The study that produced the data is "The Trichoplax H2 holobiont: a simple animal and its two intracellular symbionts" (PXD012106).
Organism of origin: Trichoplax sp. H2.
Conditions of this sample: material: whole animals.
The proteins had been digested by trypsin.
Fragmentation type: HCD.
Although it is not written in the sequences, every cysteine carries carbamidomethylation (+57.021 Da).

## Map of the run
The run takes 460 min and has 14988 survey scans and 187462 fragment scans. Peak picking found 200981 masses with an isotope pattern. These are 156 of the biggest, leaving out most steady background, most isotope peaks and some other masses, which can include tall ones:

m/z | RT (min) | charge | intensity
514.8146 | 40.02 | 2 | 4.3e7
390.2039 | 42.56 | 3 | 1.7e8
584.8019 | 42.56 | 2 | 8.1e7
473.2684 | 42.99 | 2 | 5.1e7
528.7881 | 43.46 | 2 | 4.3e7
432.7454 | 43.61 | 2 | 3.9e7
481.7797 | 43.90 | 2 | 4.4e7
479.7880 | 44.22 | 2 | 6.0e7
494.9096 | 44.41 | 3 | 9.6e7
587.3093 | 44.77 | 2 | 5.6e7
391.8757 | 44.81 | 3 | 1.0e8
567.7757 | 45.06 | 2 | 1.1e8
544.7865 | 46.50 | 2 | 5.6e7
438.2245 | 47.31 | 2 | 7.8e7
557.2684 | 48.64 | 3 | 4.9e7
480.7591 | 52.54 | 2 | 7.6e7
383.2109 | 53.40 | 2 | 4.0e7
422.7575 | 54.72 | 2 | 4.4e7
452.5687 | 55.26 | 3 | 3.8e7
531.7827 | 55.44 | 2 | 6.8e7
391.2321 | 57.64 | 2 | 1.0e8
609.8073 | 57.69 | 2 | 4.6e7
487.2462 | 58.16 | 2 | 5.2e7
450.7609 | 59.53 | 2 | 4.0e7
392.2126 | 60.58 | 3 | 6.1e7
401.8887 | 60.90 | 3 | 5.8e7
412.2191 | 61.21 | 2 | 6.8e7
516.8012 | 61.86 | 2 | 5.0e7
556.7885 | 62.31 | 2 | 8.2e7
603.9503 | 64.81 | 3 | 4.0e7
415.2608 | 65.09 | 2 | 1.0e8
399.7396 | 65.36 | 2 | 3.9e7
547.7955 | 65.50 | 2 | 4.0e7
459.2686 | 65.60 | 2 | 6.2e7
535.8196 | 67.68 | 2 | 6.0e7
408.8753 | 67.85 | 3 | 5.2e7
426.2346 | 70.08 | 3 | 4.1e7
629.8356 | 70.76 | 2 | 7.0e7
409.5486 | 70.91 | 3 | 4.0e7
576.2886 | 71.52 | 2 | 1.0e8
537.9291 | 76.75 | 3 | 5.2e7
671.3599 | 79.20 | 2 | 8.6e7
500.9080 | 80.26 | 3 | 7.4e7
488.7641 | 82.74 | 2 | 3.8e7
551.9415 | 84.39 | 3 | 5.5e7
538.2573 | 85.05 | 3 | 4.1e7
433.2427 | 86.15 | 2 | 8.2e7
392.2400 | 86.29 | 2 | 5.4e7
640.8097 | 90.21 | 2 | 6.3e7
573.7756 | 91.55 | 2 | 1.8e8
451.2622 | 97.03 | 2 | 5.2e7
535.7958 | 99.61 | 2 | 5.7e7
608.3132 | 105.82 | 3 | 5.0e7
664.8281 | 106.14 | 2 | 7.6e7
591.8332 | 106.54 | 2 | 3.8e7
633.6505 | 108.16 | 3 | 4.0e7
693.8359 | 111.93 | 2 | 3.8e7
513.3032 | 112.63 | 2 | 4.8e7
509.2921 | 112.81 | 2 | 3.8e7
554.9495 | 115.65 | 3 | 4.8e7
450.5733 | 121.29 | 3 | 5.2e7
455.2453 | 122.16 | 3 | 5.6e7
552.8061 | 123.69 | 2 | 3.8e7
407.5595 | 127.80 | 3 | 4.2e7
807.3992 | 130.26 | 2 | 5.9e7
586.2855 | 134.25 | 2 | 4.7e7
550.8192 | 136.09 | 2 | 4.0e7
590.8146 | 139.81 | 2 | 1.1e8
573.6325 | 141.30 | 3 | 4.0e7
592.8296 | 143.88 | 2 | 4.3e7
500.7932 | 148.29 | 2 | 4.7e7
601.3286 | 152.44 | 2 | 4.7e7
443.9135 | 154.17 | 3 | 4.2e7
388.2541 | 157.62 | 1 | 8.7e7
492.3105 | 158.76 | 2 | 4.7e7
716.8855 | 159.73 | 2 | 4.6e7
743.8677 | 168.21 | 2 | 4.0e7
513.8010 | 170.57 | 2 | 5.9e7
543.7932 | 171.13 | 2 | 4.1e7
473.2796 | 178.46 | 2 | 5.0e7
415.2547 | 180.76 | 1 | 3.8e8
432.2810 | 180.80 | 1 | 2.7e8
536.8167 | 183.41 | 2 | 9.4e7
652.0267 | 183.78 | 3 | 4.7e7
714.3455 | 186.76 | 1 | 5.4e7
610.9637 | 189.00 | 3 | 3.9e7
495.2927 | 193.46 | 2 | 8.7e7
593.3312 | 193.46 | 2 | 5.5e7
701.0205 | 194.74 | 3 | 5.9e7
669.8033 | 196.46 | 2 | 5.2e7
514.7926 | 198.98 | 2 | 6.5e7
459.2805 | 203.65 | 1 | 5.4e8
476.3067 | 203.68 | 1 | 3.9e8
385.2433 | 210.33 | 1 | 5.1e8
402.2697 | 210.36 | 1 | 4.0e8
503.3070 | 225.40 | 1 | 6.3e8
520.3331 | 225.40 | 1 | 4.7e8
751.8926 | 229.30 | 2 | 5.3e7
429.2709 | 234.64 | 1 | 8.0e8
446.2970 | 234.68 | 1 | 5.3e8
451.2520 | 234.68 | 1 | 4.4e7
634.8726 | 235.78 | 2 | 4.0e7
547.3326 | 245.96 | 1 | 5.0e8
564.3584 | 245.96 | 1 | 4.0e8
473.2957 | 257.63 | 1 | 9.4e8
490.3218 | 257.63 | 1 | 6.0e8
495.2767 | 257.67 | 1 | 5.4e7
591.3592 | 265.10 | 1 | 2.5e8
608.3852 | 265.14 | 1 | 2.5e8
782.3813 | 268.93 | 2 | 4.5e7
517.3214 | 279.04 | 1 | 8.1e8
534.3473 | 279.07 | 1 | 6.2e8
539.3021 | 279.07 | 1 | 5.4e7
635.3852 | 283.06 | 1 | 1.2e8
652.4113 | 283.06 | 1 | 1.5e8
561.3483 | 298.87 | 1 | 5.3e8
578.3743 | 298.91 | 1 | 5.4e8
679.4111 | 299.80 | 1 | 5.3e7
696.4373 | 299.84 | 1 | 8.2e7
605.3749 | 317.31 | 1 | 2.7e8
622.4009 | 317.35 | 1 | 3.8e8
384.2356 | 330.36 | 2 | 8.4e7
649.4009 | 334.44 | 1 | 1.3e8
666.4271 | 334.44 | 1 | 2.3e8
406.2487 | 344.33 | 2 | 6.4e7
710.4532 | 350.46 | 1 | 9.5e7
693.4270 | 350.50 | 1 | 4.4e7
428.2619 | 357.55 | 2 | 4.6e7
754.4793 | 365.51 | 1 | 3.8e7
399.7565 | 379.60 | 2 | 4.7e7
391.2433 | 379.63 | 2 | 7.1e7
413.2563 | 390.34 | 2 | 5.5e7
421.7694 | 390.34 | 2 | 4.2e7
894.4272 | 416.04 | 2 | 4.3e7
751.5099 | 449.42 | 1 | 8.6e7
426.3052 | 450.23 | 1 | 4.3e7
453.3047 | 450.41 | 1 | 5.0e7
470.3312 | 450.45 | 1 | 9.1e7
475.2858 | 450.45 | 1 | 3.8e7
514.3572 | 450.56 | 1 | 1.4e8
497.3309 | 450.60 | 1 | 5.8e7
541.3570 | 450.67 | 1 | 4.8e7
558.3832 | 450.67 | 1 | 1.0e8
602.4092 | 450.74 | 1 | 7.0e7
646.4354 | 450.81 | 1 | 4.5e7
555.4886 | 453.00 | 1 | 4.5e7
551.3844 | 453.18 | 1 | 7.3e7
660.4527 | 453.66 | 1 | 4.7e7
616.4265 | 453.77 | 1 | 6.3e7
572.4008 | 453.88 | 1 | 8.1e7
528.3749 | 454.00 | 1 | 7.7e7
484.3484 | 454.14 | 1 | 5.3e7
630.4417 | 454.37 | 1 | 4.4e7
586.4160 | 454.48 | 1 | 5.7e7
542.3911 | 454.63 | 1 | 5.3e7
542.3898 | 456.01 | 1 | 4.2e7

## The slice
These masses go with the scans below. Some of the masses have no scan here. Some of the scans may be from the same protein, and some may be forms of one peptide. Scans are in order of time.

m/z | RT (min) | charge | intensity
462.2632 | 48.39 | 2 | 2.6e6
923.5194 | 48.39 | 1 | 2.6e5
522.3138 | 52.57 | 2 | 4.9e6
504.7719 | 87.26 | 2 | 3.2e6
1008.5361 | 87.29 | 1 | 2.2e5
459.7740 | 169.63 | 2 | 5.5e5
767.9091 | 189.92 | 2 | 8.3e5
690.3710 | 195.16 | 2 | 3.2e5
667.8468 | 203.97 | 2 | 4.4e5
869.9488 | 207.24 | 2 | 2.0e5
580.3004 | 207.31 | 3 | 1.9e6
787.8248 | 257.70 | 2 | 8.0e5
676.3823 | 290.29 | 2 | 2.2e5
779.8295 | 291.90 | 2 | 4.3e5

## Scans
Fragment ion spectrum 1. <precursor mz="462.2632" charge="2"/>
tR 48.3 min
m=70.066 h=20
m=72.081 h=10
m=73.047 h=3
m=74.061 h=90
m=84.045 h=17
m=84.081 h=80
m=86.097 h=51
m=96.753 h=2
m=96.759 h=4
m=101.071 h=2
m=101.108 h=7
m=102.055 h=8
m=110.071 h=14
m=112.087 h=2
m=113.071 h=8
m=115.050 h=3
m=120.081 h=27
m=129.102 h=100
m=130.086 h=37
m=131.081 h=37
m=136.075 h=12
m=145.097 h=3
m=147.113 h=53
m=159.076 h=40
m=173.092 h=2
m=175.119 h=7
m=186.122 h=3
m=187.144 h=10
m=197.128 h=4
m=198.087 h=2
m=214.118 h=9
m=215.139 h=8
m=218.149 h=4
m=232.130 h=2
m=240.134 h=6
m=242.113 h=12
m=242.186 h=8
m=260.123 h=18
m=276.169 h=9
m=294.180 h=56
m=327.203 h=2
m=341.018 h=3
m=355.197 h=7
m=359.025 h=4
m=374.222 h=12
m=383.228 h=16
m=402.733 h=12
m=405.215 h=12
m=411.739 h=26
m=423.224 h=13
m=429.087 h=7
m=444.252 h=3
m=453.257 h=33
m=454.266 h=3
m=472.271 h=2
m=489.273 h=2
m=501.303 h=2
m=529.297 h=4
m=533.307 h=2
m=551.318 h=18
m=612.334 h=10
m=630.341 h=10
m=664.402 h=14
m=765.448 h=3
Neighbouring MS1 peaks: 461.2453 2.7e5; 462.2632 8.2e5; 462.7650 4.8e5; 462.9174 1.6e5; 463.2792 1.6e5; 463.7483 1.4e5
Proposed sequence: TGTLKEFK
Conf.: 99%
Fragment matches:
m/z 129.102: y1-H2O+
m/z 74.061: a1+
m/z 84.081: immonium K-NH3
m/z 294.180: y2+
m/z 147.113: y1+
m/z 86.097: immonium L/I
m/z 159.076: b2+
m/z 130.086: y1-NH3+
m/z 131.081: a2+
m/z 453.257: precursor-H2O++
m/z 120.081: immonium F
m/z 411.739: y7++
m/z 551.318: y4+
m/z 260.123: b3+
m/z 84.045: immonium E-H2O
m/z 383.228: y6++
m/z 664.402: y5+
m/z 423.224: y3+
m/z 242.113: b3-H2O+
m/z 402.733: y7-H2O++
m/z 405.215: y3-H2O+
m/z 374.222: y6-H2O++
m/z 187.144: int TL-CO
m/z 612.334: b6-H2O+
m/z 630.341: b6+
m/z 276.169: y2-H2O+
m/z 215.139: int TL
m/z 242.186: int LK
m/z 102.055: immonium E
m/z 355.197: b4-H2O+
m/z 101.108: immonium K
m/z 197.128: int TL-H2O
m/z 765.448: y6+
m/z 533.307: y4-H2O+
m/z 501.303: b5+
m/z 232.130: a3+

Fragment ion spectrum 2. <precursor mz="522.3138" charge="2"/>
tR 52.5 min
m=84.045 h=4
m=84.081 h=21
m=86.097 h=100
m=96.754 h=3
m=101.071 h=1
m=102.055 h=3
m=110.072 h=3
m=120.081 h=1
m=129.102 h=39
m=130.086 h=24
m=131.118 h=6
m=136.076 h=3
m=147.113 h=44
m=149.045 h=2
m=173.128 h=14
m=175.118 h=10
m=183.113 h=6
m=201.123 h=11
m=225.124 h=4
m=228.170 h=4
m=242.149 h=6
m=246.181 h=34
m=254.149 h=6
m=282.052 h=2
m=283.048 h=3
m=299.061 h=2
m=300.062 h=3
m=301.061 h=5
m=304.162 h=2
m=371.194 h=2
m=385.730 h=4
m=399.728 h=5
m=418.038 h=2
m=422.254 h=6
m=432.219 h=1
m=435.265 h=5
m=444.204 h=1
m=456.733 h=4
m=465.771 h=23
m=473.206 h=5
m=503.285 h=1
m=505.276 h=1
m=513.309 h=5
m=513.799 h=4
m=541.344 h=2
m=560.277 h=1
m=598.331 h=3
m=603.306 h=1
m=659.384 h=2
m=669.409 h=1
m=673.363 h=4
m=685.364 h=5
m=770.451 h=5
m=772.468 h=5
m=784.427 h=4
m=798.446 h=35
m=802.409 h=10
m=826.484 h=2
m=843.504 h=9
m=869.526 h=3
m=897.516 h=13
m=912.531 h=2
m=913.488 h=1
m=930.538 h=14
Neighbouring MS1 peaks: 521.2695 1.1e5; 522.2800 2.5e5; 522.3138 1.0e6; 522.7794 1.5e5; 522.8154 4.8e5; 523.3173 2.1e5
Proposed sequence: ISALRQEVK
Conf.: 99%
Fragment matches:
m/z 86.097: immonium L/I
m/z 147.113: y1+
m/z 129.102: y1-H2O+
m/z 798.446: b7+
m/z 246.181: y2+
m/z 130.086: y1-NH3+
m/z 465.771: y8++
m/z 84.081: immonium K-NH3
m/z 173.128: a2+
m/z 930.538: y8+
m/z 897.516: b8+
m/z 201.123: b2+
m/z 843.504: y7+
m/z 254.149: b3-H2O+
m/z 183.113: b2-H2O+
m/z 422.254: y7++
m/z 399.728: b7++
m/z 513.309: precursor-H2O++
m/z 772.468: y6+
m/z 770.451: a7+
m/z 84.045: immonium E-H2O
m/z 228.170: y2-H2O+
m/z 513.799: precursor-NH3++
m/z 102.055: immonium E
m/z 869.526: a8+
m/z 826.484: y7-NH3+
m/z 541.344: b5+
m/z 912.531: y8-H2O+
m/z 659.384: y5+
m/z 101.071: immonium Q
m/z 669.409: b6+
m/z 503.285: y4+
Another precursor seems to contribute: IQELQQER/2 at m/z 522.28, with y1+ 175.118, b2+ 242.149, y2+ 304.162, b3+ 371.194, y3+ 432.219, y4+ 560.277, y5+ 673.363, y6+ 802.409

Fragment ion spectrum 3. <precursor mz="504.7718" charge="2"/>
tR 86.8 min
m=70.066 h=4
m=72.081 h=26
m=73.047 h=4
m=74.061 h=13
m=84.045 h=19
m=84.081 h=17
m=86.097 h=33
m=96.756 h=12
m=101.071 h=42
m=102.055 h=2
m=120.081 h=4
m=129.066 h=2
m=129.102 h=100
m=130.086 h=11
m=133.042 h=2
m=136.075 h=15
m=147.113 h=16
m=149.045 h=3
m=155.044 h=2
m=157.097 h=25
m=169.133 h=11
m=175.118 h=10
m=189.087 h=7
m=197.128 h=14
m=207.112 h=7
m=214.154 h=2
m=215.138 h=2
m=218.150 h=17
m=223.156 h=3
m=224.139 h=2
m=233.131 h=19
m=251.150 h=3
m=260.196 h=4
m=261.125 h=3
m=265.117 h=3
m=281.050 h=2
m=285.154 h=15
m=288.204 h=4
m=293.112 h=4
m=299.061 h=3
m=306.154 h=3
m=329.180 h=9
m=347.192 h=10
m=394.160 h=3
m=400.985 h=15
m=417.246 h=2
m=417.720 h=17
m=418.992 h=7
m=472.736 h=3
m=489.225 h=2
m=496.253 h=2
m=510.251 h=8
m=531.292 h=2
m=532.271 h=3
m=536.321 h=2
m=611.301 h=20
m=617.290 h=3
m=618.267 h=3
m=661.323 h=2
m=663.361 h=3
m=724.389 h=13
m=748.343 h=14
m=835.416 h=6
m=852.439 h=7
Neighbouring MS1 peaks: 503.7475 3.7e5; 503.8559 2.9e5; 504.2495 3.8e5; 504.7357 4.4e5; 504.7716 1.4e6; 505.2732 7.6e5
Proposed sequence: GVQITYEAK
Conf.: 99%
Fragment matches:
m/z 129.102: a2+
m/z 101.071: immonium Q
m/z 86.097: immonium L/I
m/z 72.081: immonium V
m/z 157.097: b2+
m/z 611.301: y5+
m/z 84.045: immonium E-H2O
m/z 218.150: y2+
m/z 84.081: immonium K-NH3
m/z 417.720: y7-H2O++
m/z 147.113: y1+
m/z 136.075: immonium Y
m/z 285.154: b3+
m/z 197.128: int IT-H2O
m/z 74.061: immonium T
m/z 724.389: y6+
m/z 130.086: y1-NH3+
m/z 347.192: y3+
m/z 329.180: y3-H2O+
m/z 510.251: y4+
m/z 852.439: y7+
m/z 835.416: y7-NH3+
m/z 293.112: int YE
m/z 394.160: int TYE
m/z 265.117: int TY
m/z 306.154: y5++
m/z 496.253: precursor-NH3++
m/z 102.055: immonium E
m/z 215.138: int IT

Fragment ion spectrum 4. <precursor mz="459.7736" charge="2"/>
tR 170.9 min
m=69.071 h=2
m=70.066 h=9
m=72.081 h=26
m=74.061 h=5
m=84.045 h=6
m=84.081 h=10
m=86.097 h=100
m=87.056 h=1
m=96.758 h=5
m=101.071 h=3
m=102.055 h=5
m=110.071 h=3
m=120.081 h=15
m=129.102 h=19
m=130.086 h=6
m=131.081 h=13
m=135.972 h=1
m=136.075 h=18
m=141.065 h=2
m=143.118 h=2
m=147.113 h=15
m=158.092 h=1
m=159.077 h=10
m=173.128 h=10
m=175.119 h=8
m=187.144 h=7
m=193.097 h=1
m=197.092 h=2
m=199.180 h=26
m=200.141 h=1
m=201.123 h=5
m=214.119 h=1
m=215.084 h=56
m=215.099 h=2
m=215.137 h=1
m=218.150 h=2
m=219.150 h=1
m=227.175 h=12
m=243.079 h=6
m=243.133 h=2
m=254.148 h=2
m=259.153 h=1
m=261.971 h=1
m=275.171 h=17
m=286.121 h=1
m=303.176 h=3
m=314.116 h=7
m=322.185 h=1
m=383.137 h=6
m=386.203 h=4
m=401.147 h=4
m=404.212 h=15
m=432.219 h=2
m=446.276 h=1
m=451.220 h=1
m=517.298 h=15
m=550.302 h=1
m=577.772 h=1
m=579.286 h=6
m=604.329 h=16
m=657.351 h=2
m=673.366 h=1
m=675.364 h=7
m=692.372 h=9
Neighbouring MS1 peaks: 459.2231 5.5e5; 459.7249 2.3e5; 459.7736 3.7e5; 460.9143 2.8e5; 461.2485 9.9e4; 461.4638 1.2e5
Proposed sequence: ILLFEQR
Conf.: 75%
Fragment matches:
m/z 86.097: immonium L/I
m/z 199.180: a2+
m/z 120.081: immonium F
m/z 227.175: b2+
m/z 692.372: y5+
m/z 175.119: y1+
m/z 579.286: y4+
m/z 84.045: immonium E-H2O
m/z 102.055: immonium E
m/z 101.071: immonium Q
m/z 303.176: y2+
m/z 432.219: y3+
m/z 158.092: y1-NH3+

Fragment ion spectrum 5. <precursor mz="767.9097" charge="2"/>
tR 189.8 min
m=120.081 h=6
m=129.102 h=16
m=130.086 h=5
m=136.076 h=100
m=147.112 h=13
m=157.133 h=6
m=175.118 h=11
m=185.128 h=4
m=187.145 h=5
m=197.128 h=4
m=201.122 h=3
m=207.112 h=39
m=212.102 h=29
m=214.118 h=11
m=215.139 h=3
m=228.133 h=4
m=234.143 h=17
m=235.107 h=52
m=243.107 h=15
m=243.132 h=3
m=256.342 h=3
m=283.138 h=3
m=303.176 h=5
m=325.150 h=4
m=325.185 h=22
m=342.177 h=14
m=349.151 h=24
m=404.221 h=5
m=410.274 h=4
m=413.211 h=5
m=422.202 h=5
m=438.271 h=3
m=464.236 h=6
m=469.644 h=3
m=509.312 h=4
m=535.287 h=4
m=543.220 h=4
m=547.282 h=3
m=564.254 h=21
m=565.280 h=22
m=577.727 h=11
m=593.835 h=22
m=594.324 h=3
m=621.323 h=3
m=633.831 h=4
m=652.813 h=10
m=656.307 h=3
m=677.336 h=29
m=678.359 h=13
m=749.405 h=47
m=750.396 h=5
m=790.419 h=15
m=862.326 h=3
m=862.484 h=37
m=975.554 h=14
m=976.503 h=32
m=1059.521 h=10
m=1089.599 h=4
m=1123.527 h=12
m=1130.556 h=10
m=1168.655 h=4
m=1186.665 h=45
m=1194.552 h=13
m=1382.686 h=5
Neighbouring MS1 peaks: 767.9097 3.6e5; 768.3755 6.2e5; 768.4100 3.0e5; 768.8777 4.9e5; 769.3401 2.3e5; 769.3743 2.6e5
Proposed sequence: YANPNLIAITTESK
Conf.: 99%
Fragment matches:
m/z 136.076: immonium Y
m/z 235.107: b2+
m/z 749.405: y7+
m/z 1186.665: y11+
m/z 207.112: a2+
m/z 862.484: y8+
m/z 212.102: int NP
m/z 349.151: b3+
m/z 325.185: int PNL
m/z 593.835: y11++
m/z 565.280: y5+
m/z 234.143: y2+
m/z 129.102: y1-H2O+
m/z 975.554: y9+
m/z 678.359: y6+
m/z 147.112: y1+
m/z 464.236: y4+
m/z 157.133: int IA-CO
m/z 130.086: y1-NH3+
m/z 187.145: int IT-CO
m/z 228.133: int NL
m/z 197.128: int IT-H2O
m/z 1089.599: y10+
m/z 185.128: int IA
m/z 1168.655: y11-H2O+
m/z 543.220: b5-NH3+
m/z 656.307: b6-NH3+
m/z 215.139: int IT
m/z 438.271: int PNLI
m/z 283.138: int ANP
Another precursor seems to contribute: VNQAM[Oxidation]WLLCTGAR/2 at m/z 768.38, with y1+ 175.118, b2+ 214.118, y3+ 303.176, b3+ 342.177, y4+ 404.221, b4+ 413.211, y5+ 564.254, y6+ 677.336, y7+ 790.419, y8+ 976.503, y9+ 1123.527

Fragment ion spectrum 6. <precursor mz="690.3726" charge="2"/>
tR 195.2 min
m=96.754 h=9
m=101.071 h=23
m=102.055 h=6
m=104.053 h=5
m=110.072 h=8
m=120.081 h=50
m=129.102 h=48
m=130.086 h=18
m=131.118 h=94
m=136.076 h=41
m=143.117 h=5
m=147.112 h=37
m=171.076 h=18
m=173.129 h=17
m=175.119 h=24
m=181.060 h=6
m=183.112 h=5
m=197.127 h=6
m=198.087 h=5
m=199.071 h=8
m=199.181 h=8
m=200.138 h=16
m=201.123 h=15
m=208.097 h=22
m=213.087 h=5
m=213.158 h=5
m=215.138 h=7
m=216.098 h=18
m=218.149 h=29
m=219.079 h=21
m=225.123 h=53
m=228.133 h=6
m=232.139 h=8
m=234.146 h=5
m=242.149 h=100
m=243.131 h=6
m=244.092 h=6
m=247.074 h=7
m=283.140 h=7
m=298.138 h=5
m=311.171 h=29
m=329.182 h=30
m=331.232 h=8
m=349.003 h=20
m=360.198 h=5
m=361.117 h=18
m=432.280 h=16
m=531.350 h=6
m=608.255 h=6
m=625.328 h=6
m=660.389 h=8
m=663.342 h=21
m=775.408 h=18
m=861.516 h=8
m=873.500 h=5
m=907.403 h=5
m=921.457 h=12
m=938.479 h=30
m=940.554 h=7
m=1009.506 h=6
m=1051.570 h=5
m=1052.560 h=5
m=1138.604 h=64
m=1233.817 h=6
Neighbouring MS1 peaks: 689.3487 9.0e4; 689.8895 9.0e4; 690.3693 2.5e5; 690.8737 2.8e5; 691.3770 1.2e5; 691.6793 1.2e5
Proposed sequence: LQSLYDEVTIAK
Conf.: 99%
Fragment matches:
m/z 242.149: b2+
m/z 1138.604: y10+
m/z 225.123: b2-NH3+
m/z 129.102: y1-H2O+
m/z 136.076: immonium Y
m/z 147.112: y1+
m/z 329.182: b3+
m/z 938.479: y8+
m/z 311.171: b3-H2O+
m/z 218.149: y2+
m/z 101.071: immonium Q
m/z 775.408: y7+
m/z 130.086: y1-NH3+
m/z 216.098: int QS
m/z 200.138: y2-H2O+
m/z 432.280: y4+
m/z 201.123: y2-NH3+
m/z 921.457: y8-NH3+
m/z 331.232: y3+
m/z 660.389: y6+
m/z 215.138: int TI
m/z 531.350: y5+
m/z 197.127: int TI-H2O
m/z 102.055: immonium E
m/z 198.087: int QS-H2O
m/z 1051.570: y9+

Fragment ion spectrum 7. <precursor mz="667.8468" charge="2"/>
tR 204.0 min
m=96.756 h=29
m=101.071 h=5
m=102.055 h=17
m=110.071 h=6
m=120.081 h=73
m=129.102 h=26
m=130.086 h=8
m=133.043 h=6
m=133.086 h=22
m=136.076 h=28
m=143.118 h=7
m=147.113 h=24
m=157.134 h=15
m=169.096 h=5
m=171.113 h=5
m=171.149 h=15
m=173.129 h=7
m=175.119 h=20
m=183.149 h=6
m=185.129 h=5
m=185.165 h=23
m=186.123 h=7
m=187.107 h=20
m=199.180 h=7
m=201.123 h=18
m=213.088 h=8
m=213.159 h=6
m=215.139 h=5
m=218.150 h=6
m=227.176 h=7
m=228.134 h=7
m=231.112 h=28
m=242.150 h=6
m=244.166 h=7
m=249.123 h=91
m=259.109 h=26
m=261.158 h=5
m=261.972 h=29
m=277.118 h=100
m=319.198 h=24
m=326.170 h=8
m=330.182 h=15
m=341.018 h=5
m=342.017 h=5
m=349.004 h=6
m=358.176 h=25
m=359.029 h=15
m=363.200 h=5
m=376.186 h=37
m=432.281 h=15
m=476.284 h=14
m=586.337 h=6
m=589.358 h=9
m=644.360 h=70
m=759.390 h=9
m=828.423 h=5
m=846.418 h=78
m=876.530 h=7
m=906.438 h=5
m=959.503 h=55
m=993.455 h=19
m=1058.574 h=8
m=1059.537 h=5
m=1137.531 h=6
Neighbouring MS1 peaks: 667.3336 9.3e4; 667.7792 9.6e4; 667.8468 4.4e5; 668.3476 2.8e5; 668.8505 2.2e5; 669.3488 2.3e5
Proposed sequence: EFVISDPDITAK
Conf.: 99%
Fragment matches:
m/z 277.118: b2+
m/z 249.123: a2+
m/z 846.418: y8+
m/z 120.081: immonium F
m/z 644.360: y6+
m/z 959.503: y9+
m/z 376.186: b3+
m/z 259.109: b2-H2O+
m/z 129.102: y1-H2O+
m/z 358.176: b3-H2O+
m/z 147.113: y1+
m/z 319.198: y3+
m/z 185.165: int VI-CO
m/z 201.123: y2-NH3+
m/z 102.055: a1+
m/z 432.281: y4+
m/z 759.390: y7+
m/z 213.088: int DP
m/z 326.170: int PDI
m/z 1058.574: y10+
m/z 130.086: y1-NH3+
m/z 218.150: y2+
m/z 213.159: int VI
m/z 215.139: int IT

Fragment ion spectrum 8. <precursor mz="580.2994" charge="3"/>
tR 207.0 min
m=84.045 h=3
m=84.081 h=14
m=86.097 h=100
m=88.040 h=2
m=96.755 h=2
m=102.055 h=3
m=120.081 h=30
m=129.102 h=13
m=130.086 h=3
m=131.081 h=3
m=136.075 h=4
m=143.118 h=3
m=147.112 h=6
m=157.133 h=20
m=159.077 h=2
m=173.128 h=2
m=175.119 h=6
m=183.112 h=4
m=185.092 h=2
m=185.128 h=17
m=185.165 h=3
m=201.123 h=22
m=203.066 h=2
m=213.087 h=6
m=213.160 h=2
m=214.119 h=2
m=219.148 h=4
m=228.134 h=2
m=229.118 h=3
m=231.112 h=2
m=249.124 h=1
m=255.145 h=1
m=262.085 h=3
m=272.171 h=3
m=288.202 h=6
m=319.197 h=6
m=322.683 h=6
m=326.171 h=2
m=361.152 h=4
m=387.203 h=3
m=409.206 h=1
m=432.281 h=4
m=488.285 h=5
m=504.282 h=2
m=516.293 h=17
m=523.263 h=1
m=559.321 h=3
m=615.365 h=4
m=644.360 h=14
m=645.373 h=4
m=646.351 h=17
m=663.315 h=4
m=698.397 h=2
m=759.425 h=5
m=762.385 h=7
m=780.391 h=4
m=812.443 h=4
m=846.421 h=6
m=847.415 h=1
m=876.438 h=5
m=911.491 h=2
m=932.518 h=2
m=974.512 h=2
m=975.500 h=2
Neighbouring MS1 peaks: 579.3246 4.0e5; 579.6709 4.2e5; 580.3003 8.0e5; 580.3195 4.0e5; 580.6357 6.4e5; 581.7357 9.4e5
Against scan 7, this peptide measures about 404.20 Da heavier. Recurring here: that scan's y1+, y3+, y4+, y6+ and y8+. Shifted by that mass: that scan's b3+ to 780.391 (b6+ here).
Proposed sequence: EFKEFVISDPDITAK
Conf.: 90%
Fragment matches:
m/z 86.097: immonium L/I
m/z 120.081: immonium F
m/z 201.123: y2-NH3+
m/z 644.360: y6+
m/z 84.081: immonium K-NH3
m/z 129.102: y1-H2O+
m/z 762.385: b6-H2O+
m/z 846.421: y8+
m/z 213.087: int DP
m/z 322.683: y6++
m/z 147.112: y1+
m/z 319.197: y3+
m/z 432.281: y4+
m/z 780.391: b6+
m/z 663.315: b5-H2O+
m/z 84.045: immonium E-H2O
m/z 185.165: int VI-CO
m/z 229.118: int DI
m/z 130.086: y1-NH3+
m/z 102.055: a1+
m/z 387.203: b3-H2O+
m/z 326.171: int PDI
m/z 203.066: int SD
m/z 88.040: immonium D
m/z 504.282: int KEFV
m/z 213.160: int VI
m/z 185.092: int DP-CO
m/z 249.124: a2+

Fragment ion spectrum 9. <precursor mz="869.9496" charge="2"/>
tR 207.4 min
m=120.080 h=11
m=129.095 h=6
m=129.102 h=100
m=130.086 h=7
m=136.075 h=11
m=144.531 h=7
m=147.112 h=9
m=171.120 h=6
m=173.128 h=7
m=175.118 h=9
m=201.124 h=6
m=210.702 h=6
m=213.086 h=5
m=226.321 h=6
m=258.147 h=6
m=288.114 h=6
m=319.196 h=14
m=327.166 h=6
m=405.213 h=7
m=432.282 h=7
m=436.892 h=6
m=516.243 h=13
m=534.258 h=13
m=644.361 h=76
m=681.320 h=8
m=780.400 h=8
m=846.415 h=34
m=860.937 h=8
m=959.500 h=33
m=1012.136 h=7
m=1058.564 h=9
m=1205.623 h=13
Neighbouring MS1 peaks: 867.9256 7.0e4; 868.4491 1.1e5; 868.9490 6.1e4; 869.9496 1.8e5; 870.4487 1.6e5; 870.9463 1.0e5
Same neutral mass as scan 8, at another charge and at about the same time. Shared peaks include scan 8's b6+, y1+, y3+, y4+, y6+ and y8+.
Proposed sequence: EFKEFVISDPDITAK
Conf.: 99%
Fragment matches:
m/z 129.102: y1-H2O+
m/z 644.361: y6+
m/z 846.415: y8+
m/z 959.500: y9+
m/z 319.196: y3+
m/z 534.258: b4+
m/z 1205.623: y11+
m/z 516.243: b4-H2O+
m/z 120.080: immonium F
m/z 1058.564: y10+
m/z 147.112: y1+
m/z 681.320: b5+
m/z 780.400: b6+
m/z 860.937: precursor-H2O++
m/z 405.213: b3+
m/z 130.086: y1-NH3+
m/z 432.282: y4+
m/z 201.124: y2-NH3+
m/z 258.147: int KE
m/z 213.086: int DP

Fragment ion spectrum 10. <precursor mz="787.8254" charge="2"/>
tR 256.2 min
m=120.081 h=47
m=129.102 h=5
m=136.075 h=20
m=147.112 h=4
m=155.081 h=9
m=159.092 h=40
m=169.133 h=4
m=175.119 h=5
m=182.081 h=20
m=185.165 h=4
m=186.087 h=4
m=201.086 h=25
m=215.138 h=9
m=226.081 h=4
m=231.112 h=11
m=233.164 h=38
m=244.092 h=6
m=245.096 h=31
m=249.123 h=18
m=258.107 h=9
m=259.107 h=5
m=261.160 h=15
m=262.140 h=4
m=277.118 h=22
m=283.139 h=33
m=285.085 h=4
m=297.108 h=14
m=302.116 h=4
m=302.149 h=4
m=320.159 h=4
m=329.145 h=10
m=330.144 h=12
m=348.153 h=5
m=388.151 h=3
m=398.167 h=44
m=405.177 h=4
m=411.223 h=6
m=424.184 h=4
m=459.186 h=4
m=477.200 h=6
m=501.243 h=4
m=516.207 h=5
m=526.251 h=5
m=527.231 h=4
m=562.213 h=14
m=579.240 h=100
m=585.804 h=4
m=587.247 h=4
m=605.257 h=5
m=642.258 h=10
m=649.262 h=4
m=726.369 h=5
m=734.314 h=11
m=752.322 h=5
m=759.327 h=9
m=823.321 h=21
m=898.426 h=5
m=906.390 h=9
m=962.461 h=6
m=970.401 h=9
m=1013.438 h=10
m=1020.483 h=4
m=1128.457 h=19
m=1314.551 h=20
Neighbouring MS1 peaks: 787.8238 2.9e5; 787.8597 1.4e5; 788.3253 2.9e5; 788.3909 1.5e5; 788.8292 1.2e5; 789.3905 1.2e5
Proposed sequence: EFAEQFPM[Oxidation]PGQDY
Conf.: 99%
Fragment matches:
m/z 579.240: y5+
m/z 120.081: immonium F
m/z 398.167: int PGQD
m/z 283.139: int PGQ
m/z 245.096: int PM[Oxidation]
m/z 201.086: int AE
m/z 277.118: b2+
m/z 823.321: y7+
m/z 182.081: y1+
m/z 136.075: immonium Y
m/z 249.123: a2+
m/z 297.108: y2+
m/z 562.213: y5-NH3+
m/z 330.144: b3-H2O+
m/z 734.314: b6-H2O+
m/z 642.258: int PM[Oxidation]PGQD
m/z 329.145: int AEQ
m/z 759.327: y7-CH4SO+
m/z 258.107: int EQ
m/z 970.401: y8+
m/z 155.081: int PG
m/z 244.092: int QD
m/z 477.200: b4+
m/z 605.257: b5+
m/z 752.322: b6+
m/z 259.107: b2-H2O+
m/z 348.153: b3+
m/z 320.159: a3+
m/z 459.186: b4-H2O+
m/z 527.231: int PM[Oxidation]PGQ
m/z 302.116: int M[Oxidation]PG
m/z 186.087: int GQ
m/z 587.247: b5-H2O+
m/z 405.177: int EQF

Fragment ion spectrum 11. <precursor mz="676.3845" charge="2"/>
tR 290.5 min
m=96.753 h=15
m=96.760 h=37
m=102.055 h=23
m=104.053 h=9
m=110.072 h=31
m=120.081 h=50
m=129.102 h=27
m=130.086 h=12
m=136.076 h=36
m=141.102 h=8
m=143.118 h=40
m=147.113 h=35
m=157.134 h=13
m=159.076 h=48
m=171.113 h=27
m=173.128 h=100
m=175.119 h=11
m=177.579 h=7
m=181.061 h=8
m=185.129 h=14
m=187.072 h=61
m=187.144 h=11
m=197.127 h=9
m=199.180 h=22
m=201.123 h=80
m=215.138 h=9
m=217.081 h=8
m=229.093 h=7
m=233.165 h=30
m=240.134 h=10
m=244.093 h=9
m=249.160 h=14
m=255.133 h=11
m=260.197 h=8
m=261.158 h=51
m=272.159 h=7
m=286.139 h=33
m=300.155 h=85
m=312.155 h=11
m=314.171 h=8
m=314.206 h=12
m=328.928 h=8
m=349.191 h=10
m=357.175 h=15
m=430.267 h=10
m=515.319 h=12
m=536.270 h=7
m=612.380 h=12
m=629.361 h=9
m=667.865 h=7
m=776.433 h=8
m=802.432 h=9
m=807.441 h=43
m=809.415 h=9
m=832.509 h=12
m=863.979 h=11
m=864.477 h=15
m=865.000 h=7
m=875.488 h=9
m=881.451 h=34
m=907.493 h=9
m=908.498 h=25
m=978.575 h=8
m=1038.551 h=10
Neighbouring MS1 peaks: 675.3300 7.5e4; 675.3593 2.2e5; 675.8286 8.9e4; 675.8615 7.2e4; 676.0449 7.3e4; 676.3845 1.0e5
Proposed sequence: SLIYVFNPLTGK
Conf.: 99%
Fragment matches:
m/z 173.128: a2+
m/z 201.123: b2+
m/z 120.081: immonium F
m/z 136.076: immonium Y
m/z 147.113: y1+
m/z 129.102: y1-H2O+
m/z 515.319: y5+
m/z 314.206: b3+
m/z 130.086: y1-NH3+
m/z 1038.551: y9+
m/z 629.361: y6+
m/z 875.488: y8+
m/z 776.433: y7+
m/z 272.159: int LTG
m/z 667.865: precursor-NH3++

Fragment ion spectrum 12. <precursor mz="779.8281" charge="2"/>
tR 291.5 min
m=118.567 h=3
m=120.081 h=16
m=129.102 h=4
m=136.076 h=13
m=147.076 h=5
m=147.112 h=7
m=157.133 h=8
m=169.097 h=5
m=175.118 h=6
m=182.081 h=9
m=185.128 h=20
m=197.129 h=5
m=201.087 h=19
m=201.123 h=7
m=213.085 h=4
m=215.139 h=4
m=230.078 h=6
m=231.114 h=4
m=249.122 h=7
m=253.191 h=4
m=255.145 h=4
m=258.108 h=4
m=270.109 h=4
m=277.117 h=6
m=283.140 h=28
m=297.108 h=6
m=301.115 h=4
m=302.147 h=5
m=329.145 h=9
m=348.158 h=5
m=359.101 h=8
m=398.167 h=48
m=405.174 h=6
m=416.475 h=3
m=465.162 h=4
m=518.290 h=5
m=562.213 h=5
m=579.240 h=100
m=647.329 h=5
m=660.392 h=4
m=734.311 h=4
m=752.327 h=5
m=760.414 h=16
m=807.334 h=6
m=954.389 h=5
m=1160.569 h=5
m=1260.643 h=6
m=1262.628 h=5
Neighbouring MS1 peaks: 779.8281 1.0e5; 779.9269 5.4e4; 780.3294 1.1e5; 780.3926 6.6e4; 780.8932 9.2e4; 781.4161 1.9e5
Relative to scan 10, the neutral mass is about 15.99 Da lighter. Shared peaks include that scan's b2+, b3+, b6+, y1+, y2+ and y5+. Moved by the same mass: that scan's y7+ to 807.334.
Proposed sequence: EFAEQFPMPGQDY
Conf.: 99%
Fragment matches:
m/z 579.240: y5+
m/z 398.167: int PGQD
m/z 283.140: int PGQ
m/z 201.087: int AE
m/z 120.081: immonium F
m/z 136.076: immonium Y
m/z 182.081: y1+
m/z 329.145: int AEQ
m/z 249.122: a2+
m/z 405.174: int EQF
m/z 277.117: b2+
m/z 807.334: y7+
m/z 297.108: y2+
m/z 752.327: b6+
m/z 562.213: y5-NH3+
m/z 348.158: b3+
m/z 258.108: int EQ
m/z 734.311: b6-H2O+
m/z 465.162: y4-NH3+
m/z 301.115: int GQD

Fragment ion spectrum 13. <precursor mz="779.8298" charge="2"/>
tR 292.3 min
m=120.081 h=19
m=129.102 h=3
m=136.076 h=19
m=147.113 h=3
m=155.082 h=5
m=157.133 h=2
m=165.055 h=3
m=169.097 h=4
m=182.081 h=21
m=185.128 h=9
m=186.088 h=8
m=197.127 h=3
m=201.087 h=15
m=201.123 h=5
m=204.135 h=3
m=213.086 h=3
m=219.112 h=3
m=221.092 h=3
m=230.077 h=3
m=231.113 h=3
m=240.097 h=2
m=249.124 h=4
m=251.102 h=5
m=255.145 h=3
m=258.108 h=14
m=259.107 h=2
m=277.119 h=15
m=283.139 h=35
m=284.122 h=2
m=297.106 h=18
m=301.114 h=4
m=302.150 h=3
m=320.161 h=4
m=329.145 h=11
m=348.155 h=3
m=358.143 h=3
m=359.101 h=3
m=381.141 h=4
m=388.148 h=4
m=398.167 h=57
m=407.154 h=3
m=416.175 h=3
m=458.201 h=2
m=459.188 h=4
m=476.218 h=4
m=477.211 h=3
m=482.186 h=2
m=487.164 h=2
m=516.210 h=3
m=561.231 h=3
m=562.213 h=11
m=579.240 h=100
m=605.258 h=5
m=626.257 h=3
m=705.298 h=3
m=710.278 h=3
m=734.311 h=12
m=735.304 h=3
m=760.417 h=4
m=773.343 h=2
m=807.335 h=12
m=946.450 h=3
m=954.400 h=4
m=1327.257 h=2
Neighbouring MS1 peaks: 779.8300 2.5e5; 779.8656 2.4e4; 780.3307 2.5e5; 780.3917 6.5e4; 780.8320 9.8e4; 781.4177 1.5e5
The same precursor as scan 12. The peaks in common include that scan's b2+, b3+, y1+, y2+, y5+ and y7+.
Proposed sequence: EFAEQFPMPGQDY
Conf.: 98%
Fragment matches:
m/z 579.240: y5+
m/z 398.167: int PGQD
m/z 283.139: int PGQ
m/z 182.081: y1+
m/z 120.081: immonium F
m/z 136.076: immonium Y
m/z 297.106: y2+
m/z 201.087: int AE
m/z 277.119: b2+
m/z 258.108: int EQ
m/z 734.311: b6-H2O+
m/z 807.335: y7+
m/z 562.213: y5-NH3+
m/z 329.145: int AEQ
m/z 186.088: int GQ
m/z 605.258: b5+
m/z 155.082: int PG
m/z 249.124: a2+
m/z 459.188: b4-H2O+
m/z 301.114: int GQD
m/z 954.400: y8+
m/z 320.161: a3+
m/z 710.278: y6+
m/z 735.304: b6-NH3+
m/z 407.154: y3-H2O+
m/z 348.155: b3+
m/z 626.257: int PMPGQD
m/z 219.112: int FA
m/z 561.231: y5-H2O+
m/z 482.186: y4+
m/z 259.107: b2-H2O+
m/z 240.097: int EQ-H2O

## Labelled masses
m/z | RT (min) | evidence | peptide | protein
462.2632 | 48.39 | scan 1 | TGTLKEFK | glycine hydroxymethyltransferase (B3RMF1)
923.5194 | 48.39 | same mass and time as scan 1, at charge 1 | TGTLKEFK | glycine hydroxymethyltransferase (B3RMF1)
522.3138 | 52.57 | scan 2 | ISALRQEVK | glycine hydroxymethyltransferase (B3RMF1)
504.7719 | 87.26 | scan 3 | GVQITYEAK | glycine hydroxymethyltransferase (B3RMF1)
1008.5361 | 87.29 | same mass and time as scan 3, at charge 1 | GVQITYEAK | glycine hydroxymethyltransferase (B3RMF1)
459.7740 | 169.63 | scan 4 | ILLFEQR (uncertain) | ER membrane protein complex subunit 1 (B3S0A1), if the peptide is right
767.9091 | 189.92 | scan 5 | YANPNLIAITTESK | ER membrane protein complex subunit 1 (B3S0A1)
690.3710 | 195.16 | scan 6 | LQSLYDEVTIAK | ER membrane protein complex subunit 1 (B3S0A1)
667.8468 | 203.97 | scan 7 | EFVISDPDITAK | glycine hydroxymethyltransferase (B3RMF1)
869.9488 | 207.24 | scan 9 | EFKEFVISDPDITAK | glycine hydroxymethyltransferase (B3RMF1)
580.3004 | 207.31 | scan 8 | EFKEFVISDPDITAK | glycine hydroxymethyltransferase (B3RMF1)
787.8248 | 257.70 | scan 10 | EFAEQFPM[Oxidation]PGQDY | glycine hydroxymethyltransferase (B3RMF1)
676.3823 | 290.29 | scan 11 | SLIYVFNPLTGK | ER membrane protein complex subunit 1 (B3S0A1)
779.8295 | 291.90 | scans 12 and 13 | EFAEQFPMPGQDY | glycine hydroxymethyltransferase (B3RMF1)

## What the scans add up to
- Scans 1, 2, 3, 7, 8, 9, 10, 12 and 13: 6 peptides of glycine hydroxymethyltransferase (TRIADDRAFT_53932, B3RMF1, Trichoplax adhaerens). These scans cover residues 480-488 and 491-532 of its 532 residues.
- Scans 5, 6 and 11: 3 peptides of ER membrane protein complex subunit 1 (TRIADDRAFT_37902, B3S0A1, Trichoplax adhaerens). These scans cover residues 58-69, 193-204 and 332-345 of its 587 residues. Scan 4 may belong here too.